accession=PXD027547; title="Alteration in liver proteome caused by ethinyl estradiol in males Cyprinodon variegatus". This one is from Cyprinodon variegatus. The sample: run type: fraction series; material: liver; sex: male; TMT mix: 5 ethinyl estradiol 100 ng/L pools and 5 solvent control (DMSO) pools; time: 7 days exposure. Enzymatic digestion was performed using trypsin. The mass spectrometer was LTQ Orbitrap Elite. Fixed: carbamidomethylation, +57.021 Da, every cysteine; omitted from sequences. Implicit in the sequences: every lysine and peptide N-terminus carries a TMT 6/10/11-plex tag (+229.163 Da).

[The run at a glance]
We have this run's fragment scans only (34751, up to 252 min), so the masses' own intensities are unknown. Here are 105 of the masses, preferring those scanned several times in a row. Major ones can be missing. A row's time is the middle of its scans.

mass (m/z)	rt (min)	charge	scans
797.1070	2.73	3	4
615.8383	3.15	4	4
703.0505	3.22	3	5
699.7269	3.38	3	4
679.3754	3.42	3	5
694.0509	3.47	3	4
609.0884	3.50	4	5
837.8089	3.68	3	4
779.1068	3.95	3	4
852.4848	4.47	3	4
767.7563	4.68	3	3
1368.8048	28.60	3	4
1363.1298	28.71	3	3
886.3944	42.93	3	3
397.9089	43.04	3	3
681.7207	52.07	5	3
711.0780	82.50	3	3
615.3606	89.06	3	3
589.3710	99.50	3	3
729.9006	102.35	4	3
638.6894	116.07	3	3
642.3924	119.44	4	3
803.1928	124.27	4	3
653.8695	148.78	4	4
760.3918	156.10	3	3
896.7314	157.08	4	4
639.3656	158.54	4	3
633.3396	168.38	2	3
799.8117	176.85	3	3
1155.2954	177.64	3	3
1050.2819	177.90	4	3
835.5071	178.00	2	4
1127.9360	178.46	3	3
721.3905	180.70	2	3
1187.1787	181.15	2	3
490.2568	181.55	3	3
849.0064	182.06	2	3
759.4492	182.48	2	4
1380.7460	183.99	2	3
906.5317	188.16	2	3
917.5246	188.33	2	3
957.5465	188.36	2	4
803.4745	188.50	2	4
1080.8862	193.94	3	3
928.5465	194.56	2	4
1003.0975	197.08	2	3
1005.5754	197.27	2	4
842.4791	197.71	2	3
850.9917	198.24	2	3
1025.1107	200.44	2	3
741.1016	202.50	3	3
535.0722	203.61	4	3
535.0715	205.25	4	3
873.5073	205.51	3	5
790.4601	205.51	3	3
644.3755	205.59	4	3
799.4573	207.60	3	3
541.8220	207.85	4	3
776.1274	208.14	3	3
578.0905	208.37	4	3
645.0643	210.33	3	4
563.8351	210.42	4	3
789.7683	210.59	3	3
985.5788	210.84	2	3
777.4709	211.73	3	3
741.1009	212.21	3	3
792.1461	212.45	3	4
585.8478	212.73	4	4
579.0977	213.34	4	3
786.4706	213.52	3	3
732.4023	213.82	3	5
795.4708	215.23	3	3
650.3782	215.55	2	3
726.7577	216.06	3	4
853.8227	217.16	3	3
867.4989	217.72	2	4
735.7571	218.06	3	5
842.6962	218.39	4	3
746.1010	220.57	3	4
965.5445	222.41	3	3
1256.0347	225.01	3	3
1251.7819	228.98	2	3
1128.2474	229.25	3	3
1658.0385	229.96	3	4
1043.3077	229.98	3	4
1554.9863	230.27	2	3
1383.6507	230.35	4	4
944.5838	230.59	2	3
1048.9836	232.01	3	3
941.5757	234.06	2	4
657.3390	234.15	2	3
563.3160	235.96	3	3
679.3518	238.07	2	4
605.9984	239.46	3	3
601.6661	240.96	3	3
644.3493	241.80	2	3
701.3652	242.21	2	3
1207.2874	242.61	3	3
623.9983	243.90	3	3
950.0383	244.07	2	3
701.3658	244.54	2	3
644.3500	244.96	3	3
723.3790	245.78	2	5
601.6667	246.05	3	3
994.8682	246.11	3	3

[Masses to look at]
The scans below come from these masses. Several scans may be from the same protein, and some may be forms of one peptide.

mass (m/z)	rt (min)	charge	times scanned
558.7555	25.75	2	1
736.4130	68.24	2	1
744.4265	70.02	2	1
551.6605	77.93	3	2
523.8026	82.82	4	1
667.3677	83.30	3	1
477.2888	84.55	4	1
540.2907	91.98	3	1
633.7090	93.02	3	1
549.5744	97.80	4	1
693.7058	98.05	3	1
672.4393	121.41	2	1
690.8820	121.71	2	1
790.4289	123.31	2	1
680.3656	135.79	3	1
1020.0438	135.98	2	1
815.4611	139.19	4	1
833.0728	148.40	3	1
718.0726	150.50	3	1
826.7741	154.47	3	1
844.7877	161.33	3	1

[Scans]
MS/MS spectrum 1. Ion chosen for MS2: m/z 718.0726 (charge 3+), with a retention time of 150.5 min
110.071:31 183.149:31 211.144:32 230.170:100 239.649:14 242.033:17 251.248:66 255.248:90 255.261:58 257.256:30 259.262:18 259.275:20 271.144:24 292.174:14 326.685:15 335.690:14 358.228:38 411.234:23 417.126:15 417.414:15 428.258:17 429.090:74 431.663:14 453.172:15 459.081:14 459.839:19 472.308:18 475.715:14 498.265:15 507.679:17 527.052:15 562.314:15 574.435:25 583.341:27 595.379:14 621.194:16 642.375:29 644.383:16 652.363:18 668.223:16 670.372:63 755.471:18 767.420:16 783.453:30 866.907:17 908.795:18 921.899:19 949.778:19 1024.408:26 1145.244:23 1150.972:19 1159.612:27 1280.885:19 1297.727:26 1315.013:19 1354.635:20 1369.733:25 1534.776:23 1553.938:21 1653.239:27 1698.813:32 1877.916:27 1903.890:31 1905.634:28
Assignment: GAPQSLPLMESGTILPGVR [fairly confident, 90%]
Protein: Disco-interacting protein 2 homolog Ba (A0A3Q2CGE2)
Ion assignments:
230.170: whole tag
358.228: b2
411.234: y4-NH3
428.258: y4
583.341: b4
642.375: a5
652.363: b5-H2O
670.372: b5
755.471: y7
783.453: b6
1159.612: y11
1369.733: y13

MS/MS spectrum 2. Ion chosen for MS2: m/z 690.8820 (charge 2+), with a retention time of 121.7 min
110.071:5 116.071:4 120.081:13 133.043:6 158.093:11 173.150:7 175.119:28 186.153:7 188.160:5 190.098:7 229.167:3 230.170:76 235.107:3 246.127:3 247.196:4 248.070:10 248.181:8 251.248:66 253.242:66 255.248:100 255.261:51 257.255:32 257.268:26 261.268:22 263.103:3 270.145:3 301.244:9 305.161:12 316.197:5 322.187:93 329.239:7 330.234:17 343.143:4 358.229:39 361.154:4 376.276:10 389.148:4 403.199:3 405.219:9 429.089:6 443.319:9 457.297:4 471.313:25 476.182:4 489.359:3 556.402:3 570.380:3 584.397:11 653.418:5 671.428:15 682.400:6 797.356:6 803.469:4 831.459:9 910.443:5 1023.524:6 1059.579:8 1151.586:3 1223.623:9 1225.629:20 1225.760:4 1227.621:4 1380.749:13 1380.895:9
Assignment: QIISCIDFR [confident, 99%]
Protein: Mitochondrial enolase superfamily member 1 (A0A3Q2FF81)
Ion assignments:
120.081: Imm-F
133.043: Imm-C(cam)
158.093: y1-NH3
175.119: y1
230.170: whole tag
305.161: y2-NH3
322.187: y2
330.234: a1
343.143: internal ISC-H2O
358.229: b1
361.154: internal ISC
389.148: internal CID
443.319: a2
471.313: b2
476.182: internal SCID
556.402: a3
584.397: b3
653.418: b4-H2O
671.428: b4
797.356: y6
803.469: a5
831.459: b5
910.443: y7
1023.524: y8
1059.579: b7
1380.749: prec

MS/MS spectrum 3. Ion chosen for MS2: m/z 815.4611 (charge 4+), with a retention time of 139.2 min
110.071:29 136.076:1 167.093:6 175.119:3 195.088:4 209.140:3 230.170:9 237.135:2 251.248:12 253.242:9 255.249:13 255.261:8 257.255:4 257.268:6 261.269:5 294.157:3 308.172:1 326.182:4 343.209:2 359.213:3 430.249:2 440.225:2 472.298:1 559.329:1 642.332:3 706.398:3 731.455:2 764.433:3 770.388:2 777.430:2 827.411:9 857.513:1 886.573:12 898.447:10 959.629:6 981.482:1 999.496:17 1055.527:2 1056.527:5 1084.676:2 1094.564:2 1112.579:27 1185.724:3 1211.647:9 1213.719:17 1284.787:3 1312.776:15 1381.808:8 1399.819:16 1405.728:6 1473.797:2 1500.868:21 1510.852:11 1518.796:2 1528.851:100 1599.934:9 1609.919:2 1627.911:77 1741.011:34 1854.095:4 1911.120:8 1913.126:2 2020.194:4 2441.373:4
Assignment: AEVKPTEVSEVIIGHVLTAGQGQNPAR [leaning, 75%]
Ion assignments:
110.071: Imm-H
167.093: internal GH-CO
175.119: y1
195.088: internal GH
209.140: internal HV-CO
230.170: whole tag
237.135: internal HV
294.157: internal GHV
308.172: internal IGH
326.182: y3-NH3
343.209: y3
430.249: b2
440.225: y4-NH3
642.332: y6
770.388: y7
827.411: y8
886.573: b4
898.447: y9
981.482: y10-H2O
999.496: y10
1084.676: b6
1094.564: y11-H2O
1112.579: y11
1185.724: a7
1211.647: y12
1213.719: b7
1284.787: a8
1312.776: b8
1381.808: b9-H2O
1399.819: b9
1405.728: y14
1500.868: a10
1510.852: b10-H2O
1528.851: b10
1609.919: b11-H2O
1741.011: b12
1854.095: b13
1911.120: b14

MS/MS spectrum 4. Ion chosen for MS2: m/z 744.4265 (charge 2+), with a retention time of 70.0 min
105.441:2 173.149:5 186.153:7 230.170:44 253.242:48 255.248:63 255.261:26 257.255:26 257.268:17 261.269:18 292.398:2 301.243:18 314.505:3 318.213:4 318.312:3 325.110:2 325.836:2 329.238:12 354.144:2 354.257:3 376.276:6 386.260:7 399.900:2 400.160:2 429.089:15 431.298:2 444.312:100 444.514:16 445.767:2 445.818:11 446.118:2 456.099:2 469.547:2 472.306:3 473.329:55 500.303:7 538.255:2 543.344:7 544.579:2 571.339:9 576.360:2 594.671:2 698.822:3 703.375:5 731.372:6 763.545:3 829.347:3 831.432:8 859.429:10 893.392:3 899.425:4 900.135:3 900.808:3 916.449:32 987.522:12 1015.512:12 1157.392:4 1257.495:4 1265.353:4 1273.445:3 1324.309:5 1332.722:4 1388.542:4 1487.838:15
Assignment: VGNACQGVPK [confident, 99%]
Protein: Un-named hu7910 (A0A3Q2CVJ3)
Ion assignments:
230.170: whole tag
301.243: a1
329.238: b1
376.276: y1
386.260: b2
472.306: a3
473.329: y2
500.303: b3
543.344: a4
571.339: b4
703.375: a5
731.372: b5
831.432: a6
859.429: b6
899.425: b7-NH3
916.449: b7
987.522: a8
1015.512: b8
1487.838: prec

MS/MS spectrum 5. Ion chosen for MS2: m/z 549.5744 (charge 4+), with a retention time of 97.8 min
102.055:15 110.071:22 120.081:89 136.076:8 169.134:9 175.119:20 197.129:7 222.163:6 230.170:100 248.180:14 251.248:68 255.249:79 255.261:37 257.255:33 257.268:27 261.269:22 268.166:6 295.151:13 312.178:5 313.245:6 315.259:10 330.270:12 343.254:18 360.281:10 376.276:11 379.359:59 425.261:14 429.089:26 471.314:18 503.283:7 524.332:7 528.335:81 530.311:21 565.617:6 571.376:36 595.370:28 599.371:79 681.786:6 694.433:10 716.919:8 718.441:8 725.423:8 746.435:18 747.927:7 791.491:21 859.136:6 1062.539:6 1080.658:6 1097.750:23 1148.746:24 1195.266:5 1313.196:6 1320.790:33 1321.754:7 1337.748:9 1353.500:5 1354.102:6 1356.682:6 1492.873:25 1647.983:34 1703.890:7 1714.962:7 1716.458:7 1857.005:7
Assignment: LQGAFEGDKPVAVIHR [confident, 99%]
Protein: Torsin-1A-interacting protein 2-like (A0A3Q2C8U1)
Ion assignments:
102.055: Imm-E
110.071: Imm-H
120.081: Imm-F
175.119: y1
230.170: whole tag
268.166: internal PVA
295.151: y2-NH3
312.178: y2
315.259: a1
343.254: b1
425.261: y3
471.314: b2
524.332: y4
528.335: b3
530.311: internal GDK
571.376: a4
595.370: y5
599.371: b4
694.433: y6
718.441: a5
725.423: y11 2+
746.435: b5
791.491: y7
1148.746: y8
1320.790: y10

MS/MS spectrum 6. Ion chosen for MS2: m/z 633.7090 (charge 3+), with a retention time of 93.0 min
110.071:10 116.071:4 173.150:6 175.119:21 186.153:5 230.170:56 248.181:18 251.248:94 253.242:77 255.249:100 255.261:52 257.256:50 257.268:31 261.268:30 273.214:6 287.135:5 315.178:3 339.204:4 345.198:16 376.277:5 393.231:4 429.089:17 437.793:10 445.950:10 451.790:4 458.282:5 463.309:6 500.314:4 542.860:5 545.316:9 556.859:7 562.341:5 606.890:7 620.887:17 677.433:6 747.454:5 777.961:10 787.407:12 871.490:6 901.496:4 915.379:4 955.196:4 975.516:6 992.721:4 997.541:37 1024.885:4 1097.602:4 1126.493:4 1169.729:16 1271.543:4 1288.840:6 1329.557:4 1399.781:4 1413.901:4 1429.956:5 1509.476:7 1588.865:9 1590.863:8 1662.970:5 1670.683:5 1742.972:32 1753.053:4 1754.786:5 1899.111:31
Assignment: DLSKPIGALNQER [confident, 99%]
Protein: Neutral sphingomyelinase (N-SMase) activation associated factor (A0A3Q2E322)
Ion assignments:
175.119: y1
230.170: whole tag
287.135: y2-NH3
345.198: b1
451.790: b4 2+
458.282: b2
500.314: b5 2+
545.316: b3
556.859: b6 2+
620.887: b8 2+
677.433: b9 2+
777.961: y12 2+
787.407: y7
997.541: y9
1169.729: b7
1899.111: prec

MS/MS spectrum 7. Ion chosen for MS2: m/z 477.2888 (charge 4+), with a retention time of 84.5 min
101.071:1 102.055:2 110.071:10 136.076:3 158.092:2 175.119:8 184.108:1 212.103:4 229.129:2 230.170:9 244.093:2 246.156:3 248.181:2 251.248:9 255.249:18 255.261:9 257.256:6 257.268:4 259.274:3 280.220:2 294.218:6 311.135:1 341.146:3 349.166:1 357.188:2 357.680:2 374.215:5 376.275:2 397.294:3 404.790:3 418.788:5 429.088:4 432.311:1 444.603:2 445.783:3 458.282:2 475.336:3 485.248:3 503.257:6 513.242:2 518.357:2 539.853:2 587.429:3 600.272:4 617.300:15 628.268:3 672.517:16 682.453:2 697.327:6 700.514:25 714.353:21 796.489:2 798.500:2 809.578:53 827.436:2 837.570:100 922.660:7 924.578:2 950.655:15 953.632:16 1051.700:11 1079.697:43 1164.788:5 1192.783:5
Assignment: KIHIELPNEQAR [confident, 99%]
Protein: 26S proteasome regulatory subunit 10B (A0A3Q2GMW3)
Ion assignments:
101.071: Imm-Q
102.055: Imm-E
110.071: Imm-H
158.092: y1-NH3
175.119: y1
184.108: internal PN-CO
212.103: internal PN
229.129: y2-NH3
230.170: whole tag
244.093: internal NE
246.156: y2
294.218: b1 2+
341.146: internal PNE
349.166: y6-NH3 2+
357.188: y3-NH3
357.680: y6 2+
374.215: y3
485.248: y4-H2O
503.257: y4
587.429: b1
600.272: y5-NH3
617.300: y5
672.517: a2
697.327: y6-NH3
700.514: b2
714.353: y6
809.578: a3
827.436: y7
837.570: b3
922.660: a4
950.655: b4
1051.700: a5
1079.697: b5
1164.788: a6
1192.783: b6

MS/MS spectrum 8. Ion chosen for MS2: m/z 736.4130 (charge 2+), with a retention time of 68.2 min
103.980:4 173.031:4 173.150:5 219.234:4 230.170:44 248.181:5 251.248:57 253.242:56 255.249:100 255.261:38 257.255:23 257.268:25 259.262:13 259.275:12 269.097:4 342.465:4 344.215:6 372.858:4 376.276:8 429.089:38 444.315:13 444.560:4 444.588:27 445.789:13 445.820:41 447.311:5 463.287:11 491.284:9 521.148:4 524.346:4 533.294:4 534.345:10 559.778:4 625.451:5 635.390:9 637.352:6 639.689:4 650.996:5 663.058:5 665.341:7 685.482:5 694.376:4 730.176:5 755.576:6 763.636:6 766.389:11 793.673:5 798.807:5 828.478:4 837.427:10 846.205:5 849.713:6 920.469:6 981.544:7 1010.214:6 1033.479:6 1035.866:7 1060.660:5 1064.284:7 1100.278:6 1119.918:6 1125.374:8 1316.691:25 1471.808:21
Assignment: GGFSSTATSAK [fairly confident, 90%]
Protein: Mitochondrial antiviral-signaling protein (A0A3Q2DAV2)
Ion assignments:
230.170: whole tag
344.215: b2
376.276: y1
447.311: y2
463.287: a3
491.284: b3
534.345: y3
635.390: y4
637.352: a5
665.341: b5
766.389: b6
837.427: b7
920.469: b8-H2O
981.544: y8
1471.808: prec

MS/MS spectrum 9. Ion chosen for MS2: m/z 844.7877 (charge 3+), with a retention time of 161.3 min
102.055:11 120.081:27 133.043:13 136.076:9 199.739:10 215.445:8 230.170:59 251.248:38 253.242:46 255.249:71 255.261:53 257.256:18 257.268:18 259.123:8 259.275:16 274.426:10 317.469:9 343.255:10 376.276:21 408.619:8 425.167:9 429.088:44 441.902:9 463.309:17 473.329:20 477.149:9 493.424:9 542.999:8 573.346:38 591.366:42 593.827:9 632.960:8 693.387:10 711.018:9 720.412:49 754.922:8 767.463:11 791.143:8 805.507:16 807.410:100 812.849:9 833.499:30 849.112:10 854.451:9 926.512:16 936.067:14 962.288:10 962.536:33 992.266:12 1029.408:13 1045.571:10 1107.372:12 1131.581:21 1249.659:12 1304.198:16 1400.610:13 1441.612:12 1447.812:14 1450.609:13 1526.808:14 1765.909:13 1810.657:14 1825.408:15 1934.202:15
Assignment: TLEFLETQGVCVSTFGASK [fairly confident, 90%]
Protein: Zgc:136858 (A0A3Q2CQH3)
Ion assignments:
102.055: Imm-E
120.081: Imm-F
133.043: Imm-C(cam)
230.170: whole tag
376.276: y1
463.309: y2
573.346: b3
591.366: y4
720.412: b4
805.507: a5
833.499: b5
926.512: y7
962.536: b6
1045.571: b7-H2O

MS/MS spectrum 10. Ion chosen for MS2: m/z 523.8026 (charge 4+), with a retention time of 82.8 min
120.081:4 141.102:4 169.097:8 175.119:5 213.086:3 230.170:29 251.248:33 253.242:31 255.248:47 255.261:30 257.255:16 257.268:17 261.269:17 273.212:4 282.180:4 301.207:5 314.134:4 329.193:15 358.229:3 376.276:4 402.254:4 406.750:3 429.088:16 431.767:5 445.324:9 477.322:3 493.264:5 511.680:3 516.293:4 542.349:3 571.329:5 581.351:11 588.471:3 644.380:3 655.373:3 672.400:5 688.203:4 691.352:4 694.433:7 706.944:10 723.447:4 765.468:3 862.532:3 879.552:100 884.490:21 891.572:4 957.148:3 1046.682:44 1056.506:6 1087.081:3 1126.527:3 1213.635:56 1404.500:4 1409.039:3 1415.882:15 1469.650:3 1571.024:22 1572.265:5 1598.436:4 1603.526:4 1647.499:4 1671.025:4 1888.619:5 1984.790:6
Assignment: ATNRPDTLDPALLRPGR [confident, 99%]
Protein: 26S proteasome regulatory subunit 10B (A0A3Q2GMW3)
Ion assignments:
175.119: y1
230.170: whole tag
273.212: a1
282.180: internal PAL
301.207: b1
314.134: internal PDT
329.193: y3
402.254: b2
431.767: y8-NH3 2+
493.264: b7 2+
516.293: b3
581.351: y5-NH3
655.373: b4-NH3
672.400: b4
694.433: y6-NH3
765.468: y7-NH3
862.532: y8-NH3
879.552: y8
1213.635: b9

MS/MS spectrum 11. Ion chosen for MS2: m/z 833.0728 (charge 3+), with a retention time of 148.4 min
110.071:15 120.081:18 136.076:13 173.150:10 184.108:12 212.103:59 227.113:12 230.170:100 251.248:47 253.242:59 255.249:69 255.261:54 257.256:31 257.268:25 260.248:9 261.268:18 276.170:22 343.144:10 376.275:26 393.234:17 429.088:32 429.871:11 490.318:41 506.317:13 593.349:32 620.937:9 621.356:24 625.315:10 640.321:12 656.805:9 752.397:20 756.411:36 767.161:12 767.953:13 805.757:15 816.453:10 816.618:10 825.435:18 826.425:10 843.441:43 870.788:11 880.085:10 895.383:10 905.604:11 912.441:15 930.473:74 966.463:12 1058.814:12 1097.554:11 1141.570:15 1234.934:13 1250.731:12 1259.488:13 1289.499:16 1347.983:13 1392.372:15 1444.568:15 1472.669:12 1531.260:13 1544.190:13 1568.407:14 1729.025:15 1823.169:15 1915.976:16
Assignment: YLSYSSPNMAELCMMNK [confident, 99%]
Protein: Zgc:136858 (A0A3Q2CQH3)
Ion assignments:
136.076: Imm-Y
230.170: whole tag
343.144: internal PNM
376.275: y1
393.234: b1
490.318: y2
506.317: b2
593.349: b3
621.356: y3
752.397: y4
756.411: b4
825.435: b5-H2O
843.441: b5
930.473: b6
1141.570: b8

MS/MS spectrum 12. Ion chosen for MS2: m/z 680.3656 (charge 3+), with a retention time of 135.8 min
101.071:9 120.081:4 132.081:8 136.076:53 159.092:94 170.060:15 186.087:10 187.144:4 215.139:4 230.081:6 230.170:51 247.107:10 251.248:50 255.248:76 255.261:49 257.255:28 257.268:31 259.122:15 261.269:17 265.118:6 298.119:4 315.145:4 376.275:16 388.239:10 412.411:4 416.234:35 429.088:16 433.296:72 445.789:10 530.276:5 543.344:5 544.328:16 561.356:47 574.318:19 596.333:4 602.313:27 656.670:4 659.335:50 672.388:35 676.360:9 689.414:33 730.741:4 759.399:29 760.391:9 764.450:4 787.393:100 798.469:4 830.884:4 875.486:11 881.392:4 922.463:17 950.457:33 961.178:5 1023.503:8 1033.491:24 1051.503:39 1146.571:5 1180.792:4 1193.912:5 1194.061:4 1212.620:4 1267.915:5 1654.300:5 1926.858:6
Assignment: GEWGQYTLWQQGK [confident, 99%]
Protein: Un-named hu7910 (A0A3Q2CVJ3)
Ion assignments:
101.071: Imm-Q
136.076: Imm-Y
159.092: Imm-W
186.087: internal GQ
187.144: internal TL-CO
215.139: internal TL
230.170: whole tag
247.107: internal YT-H2O
265.118: internal YT
315.145: internal WQ
376.275: y1
388.239: a2
416.234: b2
433.296: y2
543.344: y3-H2O
544.328: y3-NH3
561.356: y3
574.318: a3
602.313: b3
659.335: b4
672.388: y4-NH3
689.414: y4
759.399: a5
787.393: b5
875.486: y5
922.463: a6
950.457: b6
1023.503: a7
1033.491: b7-H2O
1051.503: b7
1146.571: b8-H2O

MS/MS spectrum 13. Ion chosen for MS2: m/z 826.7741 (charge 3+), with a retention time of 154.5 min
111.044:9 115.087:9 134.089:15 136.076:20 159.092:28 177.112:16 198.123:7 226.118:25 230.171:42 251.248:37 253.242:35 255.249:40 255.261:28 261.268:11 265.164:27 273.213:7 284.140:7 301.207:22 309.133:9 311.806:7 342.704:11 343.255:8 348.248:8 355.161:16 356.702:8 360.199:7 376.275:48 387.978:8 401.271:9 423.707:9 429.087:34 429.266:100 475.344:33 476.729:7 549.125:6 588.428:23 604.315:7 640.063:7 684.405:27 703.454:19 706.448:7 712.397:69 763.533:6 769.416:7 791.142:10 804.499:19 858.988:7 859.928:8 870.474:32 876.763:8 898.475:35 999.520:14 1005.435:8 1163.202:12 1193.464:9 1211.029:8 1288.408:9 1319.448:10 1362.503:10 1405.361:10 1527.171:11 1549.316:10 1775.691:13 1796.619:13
Assignment: AQPWWTPQETGYTDLVK [confident, 99%]
Protein: Un-named hu7910 (A0A3Q2CVJ3)
Ion assignments:
136.076: Imm-Y
159.092: Imm-W
230.171: whole tag
273.213: a1
301.207: b1
355.161: internal PQE
376.275: y1
401.271: a2
429.266: b2
475.344: y2
588.428: y3
684.405: a4
703.454: y4
712.397: b4
804.499: y5
898.475: b5
999.520: b6

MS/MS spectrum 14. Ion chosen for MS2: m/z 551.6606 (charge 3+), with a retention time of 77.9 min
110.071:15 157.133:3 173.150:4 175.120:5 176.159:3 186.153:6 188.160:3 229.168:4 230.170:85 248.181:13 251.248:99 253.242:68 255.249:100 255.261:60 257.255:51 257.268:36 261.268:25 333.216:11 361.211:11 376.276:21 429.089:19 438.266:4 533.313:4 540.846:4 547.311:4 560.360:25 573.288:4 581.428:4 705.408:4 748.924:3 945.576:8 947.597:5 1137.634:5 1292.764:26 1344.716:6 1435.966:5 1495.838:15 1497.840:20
Assignment: MPDKYPSK [tentative, 50%]
Protein: Torsin-1A-interacting protein 2-like (A0A3Q2C8U1), if the peptide is right
Ion assignments:
230.170: whole tag
333.216: a1
361.211: b1
376.276: y1
540.846: y5 2+
547.311: b5 2+
560.360: y3
573.288: b3
705.408: y4-H2O
1292.764: y7

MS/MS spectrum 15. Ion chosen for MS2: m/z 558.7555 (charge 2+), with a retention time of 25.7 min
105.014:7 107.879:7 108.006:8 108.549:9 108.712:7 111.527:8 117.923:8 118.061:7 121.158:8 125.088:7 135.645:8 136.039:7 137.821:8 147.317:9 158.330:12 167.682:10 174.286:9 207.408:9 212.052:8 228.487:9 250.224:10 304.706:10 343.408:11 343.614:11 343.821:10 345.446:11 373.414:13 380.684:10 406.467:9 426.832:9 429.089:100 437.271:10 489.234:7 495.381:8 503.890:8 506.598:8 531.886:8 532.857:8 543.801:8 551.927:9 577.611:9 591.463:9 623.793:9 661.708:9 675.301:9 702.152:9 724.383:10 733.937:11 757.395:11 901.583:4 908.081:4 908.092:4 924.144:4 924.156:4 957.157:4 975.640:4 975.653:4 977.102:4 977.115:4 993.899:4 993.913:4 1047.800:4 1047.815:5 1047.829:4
Assignment: none found

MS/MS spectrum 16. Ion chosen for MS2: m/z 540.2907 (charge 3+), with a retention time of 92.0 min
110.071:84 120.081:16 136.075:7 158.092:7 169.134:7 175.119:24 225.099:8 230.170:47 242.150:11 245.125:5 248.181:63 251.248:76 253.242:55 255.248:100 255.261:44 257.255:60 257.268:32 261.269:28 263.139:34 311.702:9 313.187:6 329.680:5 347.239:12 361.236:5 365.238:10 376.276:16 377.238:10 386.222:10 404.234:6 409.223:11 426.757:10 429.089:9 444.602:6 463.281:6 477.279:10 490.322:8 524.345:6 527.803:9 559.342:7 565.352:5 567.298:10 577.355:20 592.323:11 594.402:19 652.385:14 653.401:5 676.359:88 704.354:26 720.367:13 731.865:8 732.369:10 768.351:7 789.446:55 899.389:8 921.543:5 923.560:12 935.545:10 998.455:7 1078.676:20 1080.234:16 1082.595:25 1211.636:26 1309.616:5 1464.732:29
Assignment: FLSHGQPVSFDR [leaning, 75%]
Protein: Torsin-1A-interacting protein 2-like (A0A3Q2C8U1), if the peptide is right
Ion assignments:
110.071: Imm-H
120.081: Imm-F
158.092: y1-NH3
175.119: y1
230.170: whole tag
377.238: b1
386.222: b5 2+
490.322: b2
559.342: b3-H2O
577.355: b3
720.367: y6

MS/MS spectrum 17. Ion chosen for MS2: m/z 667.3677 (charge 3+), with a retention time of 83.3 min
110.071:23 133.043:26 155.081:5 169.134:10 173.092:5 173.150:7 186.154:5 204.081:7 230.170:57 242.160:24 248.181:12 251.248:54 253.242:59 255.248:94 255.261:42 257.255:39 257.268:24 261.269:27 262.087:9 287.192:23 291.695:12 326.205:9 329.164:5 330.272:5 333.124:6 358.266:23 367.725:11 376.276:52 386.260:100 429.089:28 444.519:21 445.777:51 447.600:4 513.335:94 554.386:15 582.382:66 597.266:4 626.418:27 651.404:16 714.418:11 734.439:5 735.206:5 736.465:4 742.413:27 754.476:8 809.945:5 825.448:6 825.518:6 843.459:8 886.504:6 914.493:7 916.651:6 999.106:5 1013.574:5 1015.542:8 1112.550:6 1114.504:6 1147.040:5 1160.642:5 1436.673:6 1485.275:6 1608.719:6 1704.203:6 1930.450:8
Assignment: GVPVCTATCAQLHK [confident, 99%]
Protein: Disco-interacting protein 2 homolog Ba (A0A3Q2CGE2)
Ion assignments:
110.071: Imm-H
133.043: Imm-C(cam)
230.170: whole tag
287.192: b1
333.124: internal CTA
358.266: a2
376.276: y1
386.260: b2
513.335: y2
554.386: a4
582.382: b4
626.418: y3
714.418: a5
736.465: y4-H2O
742.413: b5
754.476: y4
825.448: b6-H2O
825.518: y5
843.459: b6
886.504: a7
914.493: b7
1015.542: b8

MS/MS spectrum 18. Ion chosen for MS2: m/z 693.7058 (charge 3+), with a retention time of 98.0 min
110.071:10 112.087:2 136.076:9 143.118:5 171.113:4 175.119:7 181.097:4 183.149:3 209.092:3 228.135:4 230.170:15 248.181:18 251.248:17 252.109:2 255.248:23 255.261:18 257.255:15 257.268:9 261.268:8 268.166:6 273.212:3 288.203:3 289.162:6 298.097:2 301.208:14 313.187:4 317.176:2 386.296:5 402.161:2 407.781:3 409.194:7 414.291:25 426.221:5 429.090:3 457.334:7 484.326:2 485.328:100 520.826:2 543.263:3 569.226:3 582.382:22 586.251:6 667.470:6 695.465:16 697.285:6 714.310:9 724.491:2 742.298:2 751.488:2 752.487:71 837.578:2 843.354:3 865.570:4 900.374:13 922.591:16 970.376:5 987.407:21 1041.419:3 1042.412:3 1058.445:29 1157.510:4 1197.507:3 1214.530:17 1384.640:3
Assignment: ALAPLGIGVASGEQCHNR [confident, 99%]
Protein: Mitochondrial enolase superfamily member 1 (A0A3Q2FF81)
Ion assignments:
110.071: Imm-H
112.087: Imm-R-NH3
143.118: internal LG-CO
171.113: internal LG
175.119: y1
228.135: internal GIG
230.170: whole tag
252.109: internal HN
268.166: internal PLG
273.212: a1
289.162: y2
298.097: internal CH
301.208: b1
386.296: a2
402.161: internal SGEQ
409.194: y3-NH3
414.291: b2
426.221: y3
457.334: a3
485.328: b3
569.226: y4-NH3
582.382: b4
586.251: y4
667.470: a5
695.465: b5
697.285: y5-NH3
714.310: y5
724.491: a6
752.487: b6
837.578: a7
843.354: y6
865.570: b7
900.374: y7
922.591: b8
970.376: y8-NH3
987.407: y8
1041.419: y9-NH3
1058.445: y9
1157.510: y10
1197.507: y11-NH3
1214.530: y11
1384.640: y13

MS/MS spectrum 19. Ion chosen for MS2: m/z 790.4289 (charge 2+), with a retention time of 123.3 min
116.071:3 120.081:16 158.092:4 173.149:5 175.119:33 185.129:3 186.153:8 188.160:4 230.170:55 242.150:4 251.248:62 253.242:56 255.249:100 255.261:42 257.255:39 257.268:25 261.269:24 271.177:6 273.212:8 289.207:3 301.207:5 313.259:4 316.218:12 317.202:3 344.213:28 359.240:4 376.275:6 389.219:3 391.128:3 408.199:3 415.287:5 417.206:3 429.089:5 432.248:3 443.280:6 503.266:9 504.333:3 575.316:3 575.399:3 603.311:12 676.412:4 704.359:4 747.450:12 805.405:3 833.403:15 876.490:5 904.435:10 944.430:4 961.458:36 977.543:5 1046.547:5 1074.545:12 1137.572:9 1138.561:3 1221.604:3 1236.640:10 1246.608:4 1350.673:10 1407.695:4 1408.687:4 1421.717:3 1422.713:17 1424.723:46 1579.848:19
Assignment: NVCTEAGLFAIR [confident, 99%]
Protein: 26S proteasome regulatory subunit 10B (A0A3Q2GMW3)
Ion assignments:
120.081: Imm-F
158.092: y1-NH3
175.119: y1
230.170: whole tag
242.150: internal AGL
271.177: y2-NH3
316.218: a1
344.213: b1
359.240: y3
389.219: internal AGLF
391.128: internal CTE
415.287: a2
443.280: b2
575.316: a3
603.311: b3
676.412: y6
704.359: b4
747.450: y7
805.405: a5
833.403: b5
876.490: y8
904.435: b6
944.430: b7-NH3
961.458: b7
977.543: y9
1046.547: a8
1074.545: b8
1137.572: y10
1221.604: b9
1236.640: y11
1579.848: prec

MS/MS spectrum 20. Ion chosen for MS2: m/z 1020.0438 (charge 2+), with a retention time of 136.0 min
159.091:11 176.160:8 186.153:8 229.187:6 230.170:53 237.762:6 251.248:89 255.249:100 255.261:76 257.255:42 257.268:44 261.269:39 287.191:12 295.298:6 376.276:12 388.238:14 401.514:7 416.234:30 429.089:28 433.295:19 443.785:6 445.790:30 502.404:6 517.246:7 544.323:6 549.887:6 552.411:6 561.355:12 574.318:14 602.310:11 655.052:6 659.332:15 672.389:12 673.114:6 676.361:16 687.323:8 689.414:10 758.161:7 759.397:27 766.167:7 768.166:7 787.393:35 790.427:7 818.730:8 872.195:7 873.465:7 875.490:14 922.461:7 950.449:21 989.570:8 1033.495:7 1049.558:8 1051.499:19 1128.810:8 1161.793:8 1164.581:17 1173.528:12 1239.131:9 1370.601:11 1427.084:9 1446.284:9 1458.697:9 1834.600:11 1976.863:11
Same neutral mass as scan 12, at another charge and at about the same time. Shared peaks include that scan's b5, b6, b7, y1, y2, y3, y4 and y5.
Assignment: GEWGQYTLWQQGK [confident, 99%]
Protein: Un-named hu7910 (A0A3Q2CVJ3)
Ion assignments:
159.091: Imm-W
230.170: whole tag
287.191: b1
376.276: y1
388.238: a2
416.234: b2
433.295: y2
544.323: y3-NH3
561.355: y3
574.318: a3
602.310: b3
659.332: b4
672.389: y4-NH3
689.414: y4
759.397: a5
787.393: b5
875.490: y5
922.461: a6
950.449: b6
1033.495: b7-H2O
1051.499: b7
1164.581: b8

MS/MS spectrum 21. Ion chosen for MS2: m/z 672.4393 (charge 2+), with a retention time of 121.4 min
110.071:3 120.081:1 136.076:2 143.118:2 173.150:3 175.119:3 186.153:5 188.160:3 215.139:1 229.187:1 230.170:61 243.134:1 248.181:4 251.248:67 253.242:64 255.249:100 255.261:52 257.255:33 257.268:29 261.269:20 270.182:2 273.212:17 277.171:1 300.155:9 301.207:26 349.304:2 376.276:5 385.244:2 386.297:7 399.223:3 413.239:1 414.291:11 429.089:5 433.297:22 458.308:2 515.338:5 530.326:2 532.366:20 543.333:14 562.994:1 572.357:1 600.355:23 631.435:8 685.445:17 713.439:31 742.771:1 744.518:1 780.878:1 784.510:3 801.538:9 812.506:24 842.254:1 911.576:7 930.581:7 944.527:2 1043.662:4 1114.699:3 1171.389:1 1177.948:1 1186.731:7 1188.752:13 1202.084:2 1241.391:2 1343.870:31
Assignment: ALEGLVVGK [confident, 99%]
Protein: Mitochondrial enolase superfamily member 1 (A0A3Q2FF81)
Ion assignments:
230.170: whole tag
270.182: internal GLV
273.212: a1
300.155: internal LEG
301.207: b1
376.276: y1
386.297: a2
399.223: internal EGLV
413.239: internal LEGL
414.291: b2
433.297: y2
515.338: a3
532.366: y3
543.333: b3
572.357: a4
600.355: b4
631.435: y4
685.445: a5
713.439: b5
744.518: y5
784.510: y6-NH3
801.538: y6
812.506: b6
911.576: b7
930.581: y7
1043.662: y8
1343.870: prec

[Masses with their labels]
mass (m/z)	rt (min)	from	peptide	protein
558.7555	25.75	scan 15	not assigned	-
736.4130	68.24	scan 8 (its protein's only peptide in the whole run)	GGFSSTATSAK	Mitochondrial antiviral-signaling protein (A0A3Q2DAV2) (rests on one peptide)
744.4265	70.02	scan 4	VGNACQGVPK	Un-named hu7910 (A0A3Q2CVJ3)
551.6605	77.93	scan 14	MPDKYPSK (uncertain)	Torsin-1A-interacting protein 2-like (A0A3Q2C8U1), if the peptide is right
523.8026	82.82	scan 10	ATNRPDTLDPALLRPGR	26S proteasome regulatory subunit 10B (A0A3Q2GMW3)
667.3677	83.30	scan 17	GVPVCTATCAQLHK	Disco-interacting protein 2 homolog Ba (A0A3Q2CGE2)
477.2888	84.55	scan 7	KIHIELPNEQAR	26S proteasome regulatory subunit 10B (A0A3Q2GMW3)
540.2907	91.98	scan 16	FLSHGQPVSFDR (uncertain)	Torsin-1A-interacting protein 2-like (A0A3Q2C8U1), if the peptide is right
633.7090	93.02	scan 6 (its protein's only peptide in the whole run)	DLSKPIGALNQER	Neutral sphingomyelinase (N-SMase) activation associated factor (A0A3Q2E322) (rests on one peptide)
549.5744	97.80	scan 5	LQGAFEGDKPVAVIHR	Torsin-1A-interacting protein 2-like (A0A3Q2C8U1)
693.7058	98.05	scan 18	ALAPLGIGVASGEQCHNR	Mitochondrial enolase superfamily member 1 (A0A3Q2FF81)
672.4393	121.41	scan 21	ALEGLVVGK	Mitochondrial enolase superfamily member 1 (A0A3Q2FF81)
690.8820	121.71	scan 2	QIISCIDFR	Mitochondrial enolase superfamily member 1 (A0A3Q2FF81)
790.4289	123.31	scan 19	NVCTEAGLFAIR	26S proteasome regulatory subunit 10B (A0A3Q2GMW3)
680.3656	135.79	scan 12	GEWGQYTLWQQGK	Un-named hu7910 (A0A3Q2CVJ3)
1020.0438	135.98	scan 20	GEWGQYTLWQQGK	Un-named hu7910 (A0A3Q2CVJ3)
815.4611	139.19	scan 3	AEVKPTEVSEVIIGHVLTAGQGQNPAR (uncertain)	-
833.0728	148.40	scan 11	YLSYSSPNMAELCMMNK	Zgc:136858 (A0A3Q2CQH3)
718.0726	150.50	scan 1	GAPQSLPLMESGTILPGVR	Disco-interacting protein 2 homolog Ba (A0A3Q2CGE2)
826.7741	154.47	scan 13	AQPWWTPQETGYTDLVK	Un-named hu7910 (A0A3Q2CVJ3)
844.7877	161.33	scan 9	TLEFLETQGVCVSTFGASK	Zgc:136858 (A0A3Q2CQH3)

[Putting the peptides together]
- Scans 1 and 17: 2 peptides of Disco-interacting protein 2 homolog Ba (A0A3Q2CGE2). These scans cover residues 707-720 and 1047-1065 of its 1267 residues.
- Scans 2, 18 and 21: 3 peptides of Mitochondrial enolase superfamily member 1 (A0A3Q2FF81). These scans cover residues 68-76, 142-150 and 290-307 of its 410 residues.
- Scans 4, 12, 13 and 20: 3 peptides of Un-named hu7910 (A0A3Q2CVJ3). These scans cover residues 303-319, 354-366 and 368-377 of its 489 residues.
- Scans 7, 10 and 19: 3 peptides of 26S proteasome regulatory subunit 10B (A0A3Q2GMW3). These scans cover residues 278-294, 298-309 and 345-356 of its 389 residues.
- Scans 9 and 11: 2 peptides of Zgc:136858 (A0A3Q2CQH3). These scans cover residues 58-76 and 379-395 of its 447 residues.